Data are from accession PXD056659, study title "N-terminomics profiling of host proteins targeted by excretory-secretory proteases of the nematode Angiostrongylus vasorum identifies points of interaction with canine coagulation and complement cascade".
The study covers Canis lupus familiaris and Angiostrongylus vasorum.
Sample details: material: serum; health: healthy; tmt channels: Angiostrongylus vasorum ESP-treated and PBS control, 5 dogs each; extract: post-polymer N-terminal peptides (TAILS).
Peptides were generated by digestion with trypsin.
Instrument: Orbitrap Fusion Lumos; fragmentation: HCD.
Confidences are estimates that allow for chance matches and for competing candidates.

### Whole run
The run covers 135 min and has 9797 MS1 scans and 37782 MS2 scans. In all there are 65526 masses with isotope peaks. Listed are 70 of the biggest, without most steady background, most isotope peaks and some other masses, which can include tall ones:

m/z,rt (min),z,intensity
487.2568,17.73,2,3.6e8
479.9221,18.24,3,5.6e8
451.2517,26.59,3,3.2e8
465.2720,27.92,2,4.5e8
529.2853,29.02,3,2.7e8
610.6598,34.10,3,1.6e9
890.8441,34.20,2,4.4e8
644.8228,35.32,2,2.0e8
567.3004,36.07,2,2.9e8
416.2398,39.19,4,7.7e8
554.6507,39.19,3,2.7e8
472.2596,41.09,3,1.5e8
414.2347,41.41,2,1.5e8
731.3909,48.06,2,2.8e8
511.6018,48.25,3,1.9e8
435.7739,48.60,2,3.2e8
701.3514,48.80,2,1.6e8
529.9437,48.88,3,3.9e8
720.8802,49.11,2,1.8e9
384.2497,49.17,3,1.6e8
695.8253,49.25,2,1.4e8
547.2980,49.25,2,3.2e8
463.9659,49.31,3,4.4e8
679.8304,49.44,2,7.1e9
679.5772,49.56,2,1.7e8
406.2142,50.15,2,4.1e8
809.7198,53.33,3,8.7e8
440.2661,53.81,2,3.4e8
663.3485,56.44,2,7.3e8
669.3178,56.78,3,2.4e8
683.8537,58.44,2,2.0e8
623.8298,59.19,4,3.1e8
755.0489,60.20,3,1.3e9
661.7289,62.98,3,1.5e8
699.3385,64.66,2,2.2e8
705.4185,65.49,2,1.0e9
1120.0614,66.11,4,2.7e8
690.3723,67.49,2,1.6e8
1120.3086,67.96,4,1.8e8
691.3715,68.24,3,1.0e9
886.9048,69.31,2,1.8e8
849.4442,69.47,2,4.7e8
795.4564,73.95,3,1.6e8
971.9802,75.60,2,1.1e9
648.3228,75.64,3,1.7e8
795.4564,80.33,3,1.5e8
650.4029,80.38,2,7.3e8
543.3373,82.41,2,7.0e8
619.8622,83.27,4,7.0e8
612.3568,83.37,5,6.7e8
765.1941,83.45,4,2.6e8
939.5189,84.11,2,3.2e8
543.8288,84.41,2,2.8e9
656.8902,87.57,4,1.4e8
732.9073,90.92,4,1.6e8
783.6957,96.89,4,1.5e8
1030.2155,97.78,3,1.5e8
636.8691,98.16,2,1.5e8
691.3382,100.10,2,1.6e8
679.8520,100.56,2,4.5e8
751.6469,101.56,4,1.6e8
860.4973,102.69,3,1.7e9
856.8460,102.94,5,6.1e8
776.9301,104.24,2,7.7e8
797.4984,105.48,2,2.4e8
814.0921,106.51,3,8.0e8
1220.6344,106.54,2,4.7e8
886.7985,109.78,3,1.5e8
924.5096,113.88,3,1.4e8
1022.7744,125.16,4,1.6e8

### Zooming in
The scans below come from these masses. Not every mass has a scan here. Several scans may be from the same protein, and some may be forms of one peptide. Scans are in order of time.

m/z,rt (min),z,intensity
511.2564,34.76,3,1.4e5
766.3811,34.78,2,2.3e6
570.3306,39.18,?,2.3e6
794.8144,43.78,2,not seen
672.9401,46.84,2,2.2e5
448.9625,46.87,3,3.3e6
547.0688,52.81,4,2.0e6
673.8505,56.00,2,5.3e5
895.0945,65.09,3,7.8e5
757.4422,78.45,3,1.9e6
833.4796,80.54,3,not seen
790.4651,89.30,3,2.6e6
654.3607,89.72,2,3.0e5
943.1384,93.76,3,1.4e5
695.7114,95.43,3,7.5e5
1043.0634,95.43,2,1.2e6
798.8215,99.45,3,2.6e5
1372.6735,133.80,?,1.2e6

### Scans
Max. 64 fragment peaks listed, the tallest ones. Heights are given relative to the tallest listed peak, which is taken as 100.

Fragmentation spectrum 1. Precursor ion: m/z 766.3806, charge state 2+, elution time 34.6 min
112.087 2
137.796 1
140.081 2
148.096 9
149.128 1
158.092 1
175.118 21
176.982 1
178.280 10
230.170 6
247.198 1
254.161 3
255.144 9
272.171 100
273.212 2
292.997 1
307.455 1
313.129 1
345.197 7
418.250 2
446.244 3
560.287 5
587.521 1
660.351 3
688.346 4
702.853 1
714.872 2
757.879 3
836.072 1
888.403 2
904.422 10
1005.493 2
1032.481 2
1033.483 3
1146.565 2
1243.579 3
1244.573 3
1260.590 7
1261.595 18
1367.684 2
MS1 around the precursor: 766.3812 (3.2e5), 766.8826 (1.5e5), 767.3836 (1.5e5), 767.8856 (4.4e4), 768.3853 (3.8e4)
Rank 1: [TMT6plex]-DTNQTDQIDPR 99%
Protein: Vitamin K-dependent protein C (PROC, Q28278, Canis lupus)
Peak identities: 175.118 [y1] | 272.171 [y2] | 345.197 [b1] | 446.244 [b2] | 560.287 [b3] | 688.346 [b4] | 904.422 [b6] | 1032.481 [b7] | 1260.590 [b9] | 158.092 [y1-NH3] | 254.161 [y2-H2O] | 255.144 [y2-NH3] | 418.250 [a2] | 660.351 [a4] | 112.087 [imm R-NH3] | 230.170 [whole tag] | 1033.483 [b7 isotope]

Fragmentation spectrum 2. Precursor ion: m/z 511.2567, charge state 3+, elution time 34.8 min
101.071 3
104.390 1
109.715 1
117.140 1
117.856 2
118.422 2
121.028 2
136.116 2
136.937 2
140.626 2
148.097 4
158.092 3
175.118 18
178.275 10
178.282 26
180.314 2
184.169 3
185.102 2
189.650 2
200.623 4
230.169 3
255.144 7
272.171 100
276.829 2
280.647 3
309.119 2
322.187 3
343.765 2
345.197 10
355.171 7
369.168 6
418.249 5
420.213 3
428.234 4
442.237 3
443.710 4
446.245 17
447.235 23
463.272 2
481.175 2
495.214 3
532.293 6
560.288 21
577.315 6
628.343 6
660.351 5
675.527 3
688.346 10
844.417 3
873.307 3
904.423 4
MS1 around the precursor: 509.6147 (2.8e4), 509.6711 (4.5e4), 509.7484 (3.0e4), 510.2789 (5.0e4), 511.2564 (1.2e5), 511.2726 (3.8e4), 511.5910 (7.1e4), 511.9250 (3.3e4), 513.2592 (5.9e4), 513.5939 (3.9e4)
Same neutral mass as scan 1, in a different charge state and at about the same time. The peaks in common include that scan's b1, b2, b3, b4, b6, y1 and y2.
Rank 1: [TMT6plex]-DTNQTDQIDPR 99%
Protein: Vitamin K-dependent protein C (PROC, Q28278, Canis lupus)
Peak identities: 175.118 [y1] | 272.171 [y2] | 628.343 [y5] | 844.417 [y7] | 345.197 [b1] | 446.245 [b2] | 560.288 [b3] | 688.346 [b4] | 904.423 [b6] | 158.092 [y1-NH3] | 255.144 [y2-NH3] | 428.234 [b2-H2O] | 418.249 [a2] | 532.293 [a3] | 660.351 [a4] | 101.071 [imm Q] | 230.169 [whole tag]

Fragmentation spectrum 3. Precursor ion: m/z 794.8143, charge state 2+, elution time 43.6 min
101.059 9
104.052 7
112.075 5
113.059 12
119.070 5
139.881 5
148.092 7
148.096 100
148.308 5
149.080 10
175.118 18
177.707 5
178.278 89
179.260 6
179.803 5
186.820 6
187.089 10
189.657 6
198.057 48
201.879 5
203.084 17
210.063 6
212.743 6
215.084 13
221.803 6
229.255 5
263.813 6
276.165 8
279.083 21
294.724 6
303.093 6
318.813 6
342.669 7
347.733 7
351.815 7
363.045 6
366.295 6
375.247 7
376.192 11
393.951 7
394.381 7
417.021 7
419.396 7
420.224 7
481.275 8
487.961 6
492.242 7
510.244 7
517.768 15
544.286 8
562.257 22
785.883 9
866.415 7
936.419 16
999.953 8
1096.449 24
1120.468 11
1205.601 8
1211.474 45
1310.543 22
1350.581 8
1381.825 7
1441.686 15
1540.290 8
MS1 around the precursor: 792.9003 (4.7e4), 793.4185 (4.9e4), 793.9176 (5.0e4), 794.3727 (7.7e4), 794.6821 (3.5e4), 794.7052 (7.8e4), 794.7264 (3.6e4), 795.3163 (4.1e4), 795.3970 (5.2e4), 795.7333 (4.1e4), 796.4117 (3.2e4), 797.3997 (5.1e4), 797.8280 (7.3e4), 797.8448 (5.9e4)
Rank 1: no peptide assigned

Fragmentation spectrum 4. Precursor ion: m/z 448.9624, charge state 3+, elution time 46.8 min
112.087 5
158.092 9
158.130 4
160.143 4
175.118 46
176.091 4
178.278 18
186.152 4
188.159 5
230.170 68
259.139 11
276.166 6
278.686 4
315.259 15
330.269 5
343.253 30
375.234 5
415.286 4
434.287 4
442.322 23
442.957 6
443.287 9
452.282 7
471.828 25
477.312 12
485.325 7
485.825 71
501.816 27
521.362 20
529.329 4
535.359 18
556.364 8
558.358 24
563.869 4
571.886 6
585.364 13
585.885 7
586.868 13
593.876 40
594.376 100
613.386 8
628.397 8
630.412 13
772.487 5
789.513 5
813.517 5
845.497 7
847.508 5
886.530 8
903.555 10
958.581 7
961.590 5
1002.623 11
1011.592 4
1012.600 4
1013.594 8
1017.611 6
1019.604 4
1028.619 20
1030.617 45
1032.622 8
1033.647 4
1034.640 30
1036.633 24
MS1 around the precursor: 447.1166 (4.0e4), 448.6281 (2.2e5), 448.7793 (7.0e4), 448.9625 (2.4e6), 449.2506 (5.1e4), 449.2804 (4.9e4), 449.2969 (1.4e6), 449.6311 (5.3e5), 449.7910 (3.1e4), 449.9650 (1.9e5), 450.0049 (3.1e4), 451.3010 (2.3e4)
Rank 1: [TMT6plex]-LVNGK[TMT6plex]VTR 99%
Protein: Vitamin K-dependent protein C (PROC, Q28278, Canis lupus)
Peak identities: 175.118 [y1] | 276.166 [y2] | 375.234 [y3] | 789.513 [y5] | 903.555 [y6] | 452.282 [y6++] | 1002.623 [y7] | 501.816 [y7++] | 343.253 [b1] | 442.322 [b2] | 556.364 [b3] | 613.386 [b4] | 485.825 [b5++] | 535.359 [b6++] | 585.885 [b7++] | 158.092 [y1-NH3] | 259.139 [y2-NH3] | 772.487 [y5-NH3] | 886.530 [y6-NH3] | 477.312 [b5-NH3++] | 315.259 [a1] | 442.957 [parent-H2O+++] | 443.287 [parent-NH3+++] | 529.329 [internal NGK[TMT6plex]] | 628.397 [internal VNGK[TMT6plex]] | 112.087 [imm R-NH3] | 230.170 [whole tag]

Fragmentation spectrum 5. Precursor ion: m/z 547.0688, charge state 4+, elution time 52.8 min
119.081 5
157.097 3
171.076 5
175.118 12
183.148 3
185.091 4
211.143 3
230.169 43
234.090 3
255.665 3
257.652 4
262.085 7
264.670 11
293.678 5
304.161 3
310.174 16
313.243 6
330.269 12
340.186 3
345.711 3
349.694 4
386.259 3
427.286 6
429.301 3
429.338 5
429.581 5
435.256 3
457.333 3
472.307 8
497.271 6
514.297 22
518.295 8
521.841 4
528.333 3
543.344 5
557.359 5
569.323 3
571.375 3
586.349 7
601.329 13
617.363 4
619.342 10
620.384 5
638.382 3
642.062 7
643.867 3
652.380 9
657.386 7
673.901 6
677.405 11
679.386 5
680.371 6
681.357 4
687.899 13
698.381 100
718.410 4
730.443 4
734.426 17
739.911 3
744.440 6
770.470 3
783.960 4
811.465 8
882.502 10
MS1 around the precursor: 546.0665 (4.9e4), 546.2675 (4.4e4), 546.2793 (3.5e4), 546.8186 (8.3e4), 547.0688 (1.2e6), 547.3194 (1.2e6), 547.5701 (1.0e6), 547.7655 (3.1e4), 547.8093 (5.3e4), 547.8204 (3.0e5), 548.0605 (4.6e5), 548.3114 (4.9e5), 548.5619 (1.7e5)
Rank 1: unassigned

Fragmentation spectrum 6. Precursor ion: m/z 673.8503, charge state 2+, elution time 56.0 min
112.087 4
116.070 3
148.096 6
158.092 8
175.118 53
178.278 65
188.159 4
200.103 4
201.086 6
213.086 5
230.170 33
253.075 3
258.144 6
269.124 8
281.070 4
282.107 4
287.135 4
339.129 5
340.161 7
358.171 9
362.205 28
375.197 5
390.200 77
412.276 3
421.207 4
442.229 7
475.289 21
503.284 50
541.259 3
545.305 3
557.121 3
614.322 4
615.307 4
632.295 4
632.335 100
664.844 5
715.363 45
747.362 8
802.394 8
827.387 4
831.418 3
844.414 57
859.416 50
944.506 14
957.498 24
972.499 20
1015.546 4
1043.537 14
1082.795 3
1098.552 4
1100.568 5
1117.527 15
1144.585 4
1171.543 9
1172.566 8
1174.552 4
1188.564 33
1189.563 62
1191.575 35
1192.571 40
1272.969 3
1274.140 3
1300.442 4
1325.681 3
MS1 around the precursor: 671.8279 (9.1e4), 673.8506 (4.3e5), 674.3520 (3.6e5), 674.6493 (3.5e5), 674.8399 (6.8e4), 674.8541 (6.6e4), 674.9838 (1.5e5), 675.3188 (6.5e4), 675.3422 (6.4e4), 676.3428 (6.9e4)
Rank 1: [TMT6plex]-C[Carbamidomethyl]LPDSGLAER 99%
Protein: Vitamin K-dependent protein C (PROC, Q28278, Canis lupus)
Peak identities: 175.118 [y1] | 375.197 [y3] | 545.305 [y5] | 632.335 [y6] | 747.362 [y7] | 844.414 [y8] | 957.498 [y9] | 390.200 [b1] | 503.284 [b2] | 715.363 [b4] | 802.394 [b5] | 859.416 [b6] | 972.499 [b7] | 1043.537 [b8] | 158.092 [y1-NH3] | 287.135 [y2-NH3] | 358.171 [y3-NH3] | 614.322 [y6-H2O] | 615.307 [y6-NH3] | 827.387 [y8-NH3] | 362.205 [a1] | 475.289 [a2] | 831.418 [a6] | 944.506 [a7] | 1015.546 [a8] | 664.844 [parent-H2O++] | 201.086 [internal AE] | 213.086 [internal PD] | 258.144 [internal SGL] | 541.259 [internal PDSGLA] | 112.087 [imm R-NH3] | 230.170 [whole tag]

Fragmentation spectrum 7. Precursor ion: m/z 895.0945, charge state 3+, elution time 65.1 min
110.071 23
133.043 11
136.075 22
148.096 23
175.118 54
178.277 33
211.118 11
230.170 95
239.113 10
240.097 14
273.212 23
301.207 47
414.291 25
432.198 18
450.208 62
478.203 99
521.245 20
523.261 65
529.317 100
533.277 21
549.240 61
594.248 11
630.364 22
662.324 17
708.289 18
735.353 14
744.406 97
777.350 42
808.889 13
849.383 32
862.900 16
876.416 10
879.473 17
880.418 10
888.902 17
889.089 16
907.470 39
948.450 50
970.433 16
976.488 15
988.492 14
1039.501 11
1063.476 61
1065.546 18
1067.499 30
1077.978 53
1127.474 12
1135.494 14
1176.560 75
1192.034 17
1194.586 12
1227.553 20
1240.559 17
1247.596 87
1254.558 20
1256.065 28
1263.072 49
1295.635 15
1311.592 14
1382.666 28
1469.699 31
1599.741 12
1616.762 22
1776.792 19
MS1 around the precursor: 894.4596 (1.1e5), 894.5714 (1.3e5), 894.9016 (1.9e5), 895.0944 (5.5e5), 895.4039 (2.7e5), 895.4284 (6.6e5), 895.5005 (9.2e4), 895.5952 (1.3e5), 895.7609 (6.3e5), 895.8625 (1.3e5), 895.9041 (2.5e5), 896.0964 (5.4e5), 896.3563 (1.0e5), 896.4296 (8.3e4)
Rank 1: [TMT6plex]-ALDTNYC[Carbamidomethyl]FSSTEK[TMT6plex]NC[Carbamidomethyl]C[Carbamidomethyl]VR 99%
Protein: Transforming growth factor beta-1 proprotein (TGFB1, P54831, Canis lupus)
Peak identities: 175.118 [y1] | 594.248 [y4] | 708.289 [y5] | 1065.546 [y6] | 533.277 [y6++] | 1194.586 [y7] | 1295.635 [y8] | 1382.666 [y9] | 1469.699 [y10] | 735.353 [y10++] | 1616.762 [y11] | 808.889 [y11++] | 1776.792 [y12] | 888.902 [y12++] | 970.433 [y13++] | 1077.978 [y15++] | 1135.494 [y16++] | 1192.034 [y17++] | 301.207 [b1] | 414.291 [b2] | 529.317 [b3] | 630.364 [b4] | 744.406 [b5] | 907.470 [b6] | 1067.499 [b7] | 988.492 [b13++] | 1599.741 [y11-NH3] | 273.212 [a1] | 879.473 [a6] | 1039.501 [a7] | 889.089 [parent-H2O+++] | 133.043 [imm C(cam)] | 136.075 [imm Y] | 230.170 [whole tag]

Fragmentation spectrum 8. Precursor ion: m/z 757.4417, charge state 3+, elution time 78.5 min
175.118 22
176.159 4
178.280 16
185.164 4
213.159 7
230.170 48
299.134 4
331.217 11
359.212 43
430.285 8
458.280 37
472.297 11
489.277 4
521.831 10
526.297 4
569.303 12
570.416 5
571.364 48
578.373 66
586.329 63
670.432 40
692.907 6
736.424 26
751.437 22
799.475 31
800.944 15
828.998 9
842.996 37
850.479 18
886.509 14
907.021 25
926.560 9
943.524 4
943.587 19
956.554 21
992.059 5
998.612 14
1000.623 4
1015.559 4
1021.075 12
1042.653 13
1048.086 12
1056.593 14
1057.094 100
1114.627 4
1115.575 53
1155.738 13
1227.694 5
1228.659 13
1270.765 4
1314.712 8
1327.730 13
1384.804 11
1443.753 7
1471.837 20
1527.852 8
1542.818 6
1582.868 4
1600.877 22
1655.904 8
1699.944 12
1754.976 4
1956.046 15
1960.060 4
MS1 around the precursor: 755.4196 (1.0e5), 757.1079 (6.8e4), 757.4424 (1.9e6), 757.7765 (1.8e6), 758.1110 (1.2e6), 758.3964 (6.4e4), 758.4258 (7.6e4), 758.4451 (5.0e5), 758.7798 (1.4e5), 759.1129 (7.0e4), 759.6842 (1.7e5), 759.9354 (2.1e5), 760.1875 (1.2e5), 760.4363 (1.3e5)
Rank 1: [TMT6plex]-K[Succinyl]LVESGGDLVK[TMT6plex]PGGSLR 45%; [TMT6plex]-K[Succinyl]LVESGGDLVK[TMT6plex]PGGSIR 45%
These differ only by I and L, which have the same mass.
Protein: Ig heavy chain V region MOO (P01785, Canis lupus)
Peak identities under the best match: 175.118 [y1] | 489.277 [y5] | 586.329 [y6] | 943.587 [y7] | 472.297 [y7++] | 1042.653 [y8] | 521.831 [y8++] | 1155.738 [y9] | 578.373 [y9++] | 1270.765 [y10] | 1384.804 [y12] | 692.907 [y12++] | 1471.837 [y13] | 736.424 [y13++] | 1600.877 [y14] | 800.944 [y14++] | 1699.944 [y15] | 850.479 [y15++] | 907.021 [y16++] | 458.280 [b1] | 571.364 [b2] | 670.432 [b3] | 799.475 [b4] | 886.509 [b5] | 943.524 [b6] | 1115.575 [b8] | 1228.659 [b9] | 1327.730 [b10] | 842.996 [b11++] | 992.059 [b15++] | 569.303 [y6-NH3] | 926.560 [y7-NH3] | 1582.868 [y14-H2O] | 430.285 [a1] | 751.437 [parent-H2O+++] | 185.164 [internal LV-CO] | 213.159 [internal LV] | 299.134 [internal PGGS] | 570.416 [internal LVK[TMT6plex]] | 230.170 [whole tag]

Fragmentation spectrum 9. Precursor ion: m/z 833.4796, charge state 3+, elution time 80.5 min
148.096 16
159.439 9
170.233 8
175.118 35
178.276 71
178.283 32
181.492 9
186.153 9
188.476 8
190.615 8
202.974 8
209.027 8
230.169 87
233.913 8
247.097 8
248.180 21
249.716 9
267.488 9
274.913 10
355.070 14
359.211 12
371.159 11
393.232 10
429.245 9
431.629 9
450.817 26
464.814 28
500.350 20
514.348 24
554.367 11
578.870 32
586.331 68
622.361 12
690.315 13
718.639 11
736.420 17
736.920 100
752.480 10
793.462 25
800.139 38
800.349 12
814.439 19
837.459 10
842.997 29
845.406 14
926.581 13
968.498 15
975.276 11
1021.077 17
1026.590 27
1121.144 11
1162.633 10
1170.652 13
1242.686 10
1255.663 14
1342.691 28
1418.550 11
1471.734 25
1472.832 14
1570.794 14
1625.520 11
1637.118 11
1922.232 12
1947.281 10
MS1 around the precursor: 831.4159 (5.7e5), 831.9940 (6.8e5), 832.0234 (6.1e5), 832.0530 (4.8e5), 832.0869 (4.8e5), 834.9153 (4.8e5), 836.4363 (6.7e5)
Rank 1: [TMT6plex]-EVK[TMT6plex]LVESGGDLVK[Succinyl]PGGSLR 45%; [TMT6plex]-EVK[TMT6plex]LVESGGDLVK[Succinyl]PGGSIR 45%
These differ only by I and L, which have the same mass.
Protein: Ig heavy chain V region MOO (P01785, Canis lupus)
Peak identities under the best match: 175.118 [y1] | 586.331 [y6] | 814.439 [y7] | 1026.590 [y9] | 1255.663 [y12] | 1342.691 [y13] | 1471.734 [y14] | 1570.794 [y15] | 1021.077 [y17++] | 359.211 [b1] | 464.814 [b4++] | 514.348 [b5++] | 578.870 [b6++] | 1472.832 [b10] | 736.920 [b10++] | 793.462 [b11++] | 842.997 [b12++] | 230.169 [whole tag]

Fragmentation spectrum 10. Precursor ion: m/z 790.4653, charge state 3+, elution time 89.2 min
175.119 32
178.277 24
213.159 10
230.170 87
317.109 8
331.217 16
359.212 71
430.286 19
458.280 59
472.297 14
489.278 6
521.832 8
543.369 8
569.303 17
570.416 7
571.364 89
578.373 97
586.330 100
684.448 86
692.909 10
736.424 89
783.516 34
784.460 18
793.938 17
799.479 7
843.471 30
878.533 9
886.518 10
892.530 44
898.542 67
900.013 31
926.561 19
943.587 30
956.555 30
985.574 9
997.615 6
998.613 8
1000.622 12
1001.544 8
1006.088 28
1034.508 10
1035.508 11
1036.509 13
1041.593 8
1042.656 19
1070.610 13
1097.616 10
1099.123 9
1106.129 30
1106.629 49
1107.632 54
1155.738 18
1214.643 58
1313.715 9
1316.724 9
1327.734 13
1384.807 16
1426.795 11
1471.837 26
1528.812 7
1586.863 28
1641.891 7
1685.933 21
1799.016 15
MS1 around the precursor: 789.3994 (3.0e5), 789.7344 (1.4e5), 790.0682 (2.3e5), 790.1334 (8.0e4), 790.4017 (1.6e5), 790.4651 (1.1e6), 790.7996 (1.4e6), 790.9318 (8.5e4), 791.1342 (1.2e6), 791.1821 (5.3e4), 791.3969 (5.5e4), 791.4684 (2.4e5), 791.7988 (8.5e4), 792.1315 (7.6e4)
Rank 1: [TMT6plex]-VK[Succinyl]LVESGGDLVK[TMT6plex]PGGSLR 40%; [TMT6plex]-VK[Succinyl]LVESGGDLVK[TMT6plex]PGGSIR 40%; [TMT6plex]-K[Succinyl]VLVESGGDLVK[TMT6plex]PGGSLR 5%
Protein: Ig heavy chain V region MOO (P01785, Canis lupus)
Peak identities under the best match: 175.119 [y1] | 489.278 [y5] | 586.330 [y6] | 943.587 [y7] | 472.297 [y7++] | 1042.656 [y8] | 521.832 [y8++] | 1155.738 [y9] | 578.373 [y9++] | 1384.807 [y12] | 692.909 [y12++] | 1471.837 [y13] | 736.424 [y13++] | 898.542 [b5] | 985.574 [b6] | 1214.643 [b9] | 1327.734 [b10] | 1426.795 [b11] | 892.530 [b12++] | 1041.593 [b16++] | 569.303 [y6-NH3] | 926.561 [y7-NH3] | 784.460 [parent-H2O+++] | 213.159 [internal LV] | 317.109 [internal SGGD] | 570.416 [internal LVK[TMT6plex]] | 230.170 [whole tag]

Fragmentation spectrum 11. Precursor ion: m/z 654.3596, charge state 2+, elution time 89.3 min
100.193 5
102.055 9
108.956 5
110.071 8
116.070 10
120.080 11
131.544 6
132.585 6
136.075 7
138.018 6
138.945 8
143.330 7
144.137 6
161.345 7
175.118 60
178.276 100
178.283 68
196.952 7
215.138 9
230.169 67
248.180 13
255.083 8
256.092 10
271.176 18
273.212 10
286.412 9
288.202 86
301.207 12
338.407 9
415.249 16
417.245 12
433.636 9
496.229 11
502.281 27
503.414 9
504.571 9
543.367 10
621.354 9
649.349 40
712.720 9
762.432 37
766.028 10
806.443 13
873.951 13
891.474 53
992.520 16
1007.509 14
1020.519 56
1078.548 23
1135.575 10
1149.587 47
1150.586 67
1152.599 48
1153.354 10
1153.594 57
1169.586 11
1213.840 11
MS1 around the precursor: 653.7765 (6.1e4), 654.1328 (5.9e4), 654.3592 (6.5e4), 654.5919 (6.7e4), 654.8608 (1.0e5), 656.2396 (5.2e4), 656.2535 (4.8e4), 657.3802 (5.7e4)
Rank 1: [TMT6plex]-ANSFLEEIR 80%; [TMT6plex]-ANSFLEELR 20%
These differ only by I and L, which have the same mass.
Protein: Vitamin K-dependent protein C (PROC, Q28278, Canis lupus)
Peak identities under the best match: 175.118 [y1] | 288.202 [y2] | 417.245 [y3] | 806.443 [y6] | 1007.509 [y8] | 301.207 [b1] | 415.249 [b2] | 502.281 [b3] | 649.349 [b4] | 762.432 [b5] | 891.474 [b6] | 1020.519 [b7] | 271.176 [y2-NH3] | 273.212 [a1] | 621.354 [a4] | 992.520 [a7] | 102.055 [imm E] | 120.080 [imm F] | 230.169 [whole tag]

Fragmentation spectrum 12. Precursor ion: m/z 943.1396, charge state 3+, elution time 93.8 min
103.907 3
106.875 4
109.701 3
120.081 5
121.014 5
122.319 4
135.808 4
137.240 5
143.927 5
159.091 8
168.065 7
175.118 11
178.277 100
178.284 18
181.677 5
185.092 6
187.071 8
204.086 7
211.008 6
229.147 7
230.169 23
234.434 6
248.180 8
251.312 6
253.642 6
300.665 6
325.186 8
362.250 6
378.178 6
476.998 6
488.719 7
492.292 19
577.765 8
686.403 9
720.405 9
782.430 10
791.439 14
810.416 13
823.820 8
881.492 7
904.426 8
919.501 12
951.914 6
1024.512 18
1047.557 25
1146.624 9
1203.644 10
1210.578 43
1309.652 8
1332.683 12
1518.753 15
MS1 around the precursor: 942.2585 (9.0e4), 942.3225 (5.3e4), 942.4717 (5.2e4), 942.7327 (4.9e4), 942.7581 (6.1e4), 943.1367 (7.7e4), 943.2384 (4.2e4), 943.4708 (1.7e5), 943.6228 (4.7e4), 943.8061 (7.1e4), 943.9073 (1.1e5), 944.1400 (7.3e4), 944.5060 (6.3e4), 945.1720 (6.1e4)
Rank 1: GSRPGAVGGAVDADVGEEGVQQALDFAVR 90%
Protein: Cystatin domain-containing protein (A0A8C0P7S5, Canis lupus)
Peak identities: 175.118 [y1] | 492.292 [y4] | 720.405 [y6] | 791.439 [y7] | 919.501 [y8] | 1047.557 [y9] | 1146.624 [y10] | 1203.644 [y11] | 1332.683 [y12] | 1518.753 [y14] | 810.416 [b10] | 1024.512 [b12] | 1210.578 [b14] | 1309.652 [b15] | 782.430 [a10] | 325.186 [internal PGAV] | 120.081 [imm F]

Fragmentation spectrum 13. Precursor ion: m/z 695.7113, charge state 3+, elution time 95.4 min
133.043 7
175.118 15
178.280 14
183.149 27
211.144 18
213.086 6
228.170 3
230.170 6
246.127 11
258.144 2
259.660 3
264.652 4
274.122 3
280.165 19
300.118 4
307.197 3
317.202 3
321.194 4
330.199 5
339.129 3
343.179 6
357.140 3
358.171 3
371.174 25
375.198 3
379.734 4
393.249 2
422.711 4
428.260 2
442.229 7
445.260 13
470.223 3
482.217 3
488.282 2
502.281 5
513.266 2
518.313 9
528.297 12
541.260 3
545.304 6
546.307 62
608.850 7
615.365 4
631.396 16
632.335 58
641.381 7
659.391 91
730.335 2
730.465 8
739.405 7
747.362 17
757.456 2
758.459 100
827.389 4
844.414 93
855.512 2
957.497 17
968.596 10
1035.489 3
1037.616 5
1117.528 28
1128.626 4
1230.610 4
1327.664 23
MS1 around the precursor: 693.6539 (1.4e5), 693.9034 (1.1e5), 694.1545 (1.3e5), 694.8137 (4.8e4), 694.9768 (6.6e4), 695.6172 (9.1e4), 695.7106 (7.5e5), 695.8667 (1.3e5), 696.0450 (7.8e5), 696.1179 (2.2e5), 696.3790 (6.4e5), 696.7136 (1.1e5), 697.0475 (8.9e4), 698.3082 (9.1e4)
Against scan 6, this peptide measures about 738.43 Da heavier. The peaks in common include scan 6's y1, y3, y5, y6, y7, y8 and y9. Moved by the same mass: that scan's b1 to 1128.626 (b8 here).
Rank 1: [TMT6plex]-SQTIVPIC[Carbamidomethyl]LPDSGLAER 99%
Protein: Vitamin K-dependent protein C (PROC, Q28278, Canis lupus)
Peak identities: 175.118 [y1] | 375.198 [y3] | 488.282 [y4] | 545.304 [y5] | 632.335 [y6] | 747.362 [y7] | 844.414 [y8] | 422.711 [y8++] | 957.497 [y9] | 1117.528 [y10] | 1230.610 [y11] | 1327.664 [y12] | 317.202 [b1] | 445.260 [b2] | 546.307 [b3] | 659.391 [b4] | 758.459 [b5] | 855.512 [b6] | 968.596 [b7] | 1128.626 [b8] | 358.171 [y3-NH3] | 730.335 [y7-NH3] | 827.389 [y8-NH3] | 528.297 [b3-H2O] | 641.381 [b4-H2O] | 518.313 [a3] | 631.396 [a4] | 730.465 [a5] | 183.149 [internal PI-CO] | 211.144 [internal PI] | 213.086 [internal PD] | 246.127 [internal IC[Carbamidomethyl]-CO] | 258.144 [internal SGL] | 274.122 [internal IC[Carbamidomethyl]] | 300.118 [internal PDS] | 357.140 [internal PDSG] | 371.174 [internal PIC[Carbamidomethyl]] | 470.223 [internal PDSGL] | 541.260 [internal PDSGLA] | 133.043 [imm C(cam)] | 230.170 [whole tag]

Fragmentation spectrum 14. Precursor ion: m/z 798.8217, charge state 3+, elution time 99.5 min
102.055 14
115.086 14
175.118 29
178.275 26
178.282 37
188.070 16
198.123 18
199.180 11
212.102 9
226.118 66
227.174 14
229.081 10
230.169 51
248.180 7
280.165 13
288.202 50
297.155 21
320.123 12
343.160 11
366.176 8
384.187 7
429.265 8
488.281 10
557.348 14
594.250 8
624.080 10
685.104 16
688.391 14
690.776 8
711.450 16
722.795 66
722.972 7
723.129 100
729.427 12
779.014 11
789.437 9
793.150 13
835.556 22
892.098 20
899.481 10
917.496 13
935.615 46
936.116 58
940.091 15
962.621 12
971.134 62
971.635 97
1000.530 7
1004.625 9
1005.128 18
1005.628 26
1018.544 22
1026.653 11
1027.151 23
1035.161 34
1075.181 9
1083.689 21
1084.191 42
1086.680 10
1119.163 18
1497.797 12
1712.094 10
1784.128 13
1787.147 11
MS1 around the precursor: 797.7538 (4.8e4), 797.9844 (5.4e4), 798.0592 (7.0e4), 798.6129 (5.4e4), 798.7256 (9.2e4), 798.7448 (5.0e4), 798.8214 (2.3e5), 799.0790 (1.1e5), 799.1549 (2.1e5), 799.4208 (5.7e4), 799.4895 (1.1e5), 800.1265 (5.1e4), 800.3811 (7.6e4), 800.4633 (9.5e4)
Rank 1: [Acetyl]-GEPQASLLLK[TMT6plex]K[TMT6plex]QLAELR 99%
Protein: E2 ubiquitin-conjugating enzyme (ACOC_LOCUS7869, A0A0R3PR13, Angiostrongylus costaricensis)
Peak identities: 175.118 [y1] | 288.202 [y2] | 488.281 [y4] | 729.427 [y6] | 1086.680 [y7] | 779.014 [y9++] | 835.556 [y10++] | 892.098 [y11++] | 935.615 [y12++] | 971.134 [y13++] | 1035.161 [y14++] | 1083.689 [y15++] | 722.795 [y15+++] | 229.081 [b2] | 962.621 [y13-NH3++] | 1026.653 [y14-NH3++] | 1075.181 [y15-NH3++] | 594.250 [b6-H2O] | 793.150 [parent-NH3+++] | 297.155 [internal PQA] | 384.187 [internal PQAS] | 102.055 [imm E] | 230.169 [whole tag] | 723.129 [y15+++ isotope] | 936.116 [y12++ isotope] | 971.635 [y13++ isotope] | 1027.151 [y14-NH3++ isotope] | 1084.191 [y15++ isotope]

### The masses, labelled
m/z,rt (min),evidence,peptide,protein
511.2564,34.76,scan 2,[TMT6plex]-DTNQTDQIDPR,PROC
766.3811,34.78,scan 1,[TMT6plex]-DTNQTDQIDPR,PROC
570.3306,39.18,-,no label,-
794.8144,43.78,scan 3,no label,-
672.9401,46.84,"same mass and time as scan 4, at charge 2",[TMT6plex]-LVNGK[TMT6plex]VTR,PROC
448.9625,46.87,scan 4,[TMT6plex]-LVNGK[TMT6plex]VTR,PROC
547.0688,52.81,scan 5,no label,-
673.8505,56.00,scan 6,[TMT6plex]-C[Carbamidomethyl]LPDSGLAER,PROC
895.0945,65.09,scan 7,[TMT6plex]-ALDTNYC[Carbamidomethyl]FSSTEK[TMT6plex]NC[Carbamidomethyl]C[Carbamidomethyl]VR,TGFB1
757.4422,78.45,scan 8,[TMT6plex]-K[Succinyl]LVESGGDLVK[TMT6plex]PGGSLR (I or L uncertain),Ig heavy chain V region MOO (P01785)
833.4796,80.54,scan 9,[TMT6plex]-EVK[TMT6plex]LVESGGDLVK[Succinyl]PGGSLR (I or L uncertain),Ig heavy chain V region MOO (P01785)
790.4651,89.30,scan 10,[TMT6plex]-VK[Succinyl]LVESGGDLVK[TMT6plex]PGGSLR (I or L uncertain),Ig heavy chain V region MOO (P01785)
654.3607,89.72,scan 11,[TMT6plex]-ANSFLEEIR (I or L uncertain),PROC
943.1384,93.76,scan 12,GSRPGAVGGAVDADVGEEGVQQALDFAVR,Cystatin domain-containing protein (A0A8C0P7S5)
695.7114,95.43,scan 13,[TMT6plex]-SQTIVPIC[Carbamidomethyl]LPDSGLAER,PROC
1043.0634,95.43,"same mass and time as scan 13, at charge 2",[TMT6plex]-SQTIVPIC[Carbamidomethyl]LPDSGLAER,PROC
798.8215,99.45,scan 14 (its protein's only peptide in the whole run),[Acetyl]-GEPQASLLLK[TMT6plex]K[TMT6plex]QLAELR,E2 ubiquitin-conjugating enzyme (A0A0R3PR13) (rests on one peptide)
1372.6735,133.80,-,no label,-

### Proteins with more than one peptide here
- Scans 1, 2, 4, 6, 11 and 13: 5 peptides of Vitamin K-dependent protein C (PROC, Q28278, Canis lupus). These scans cover residues 43-51, 200-218 and 311-327 of its 456 residues.
- Scans 8, 9 and 10: 3 peptides of Ig heavy chain V region MOO (P01785, Canis lupus). These scans cover residues 1-19 of its 117 residues.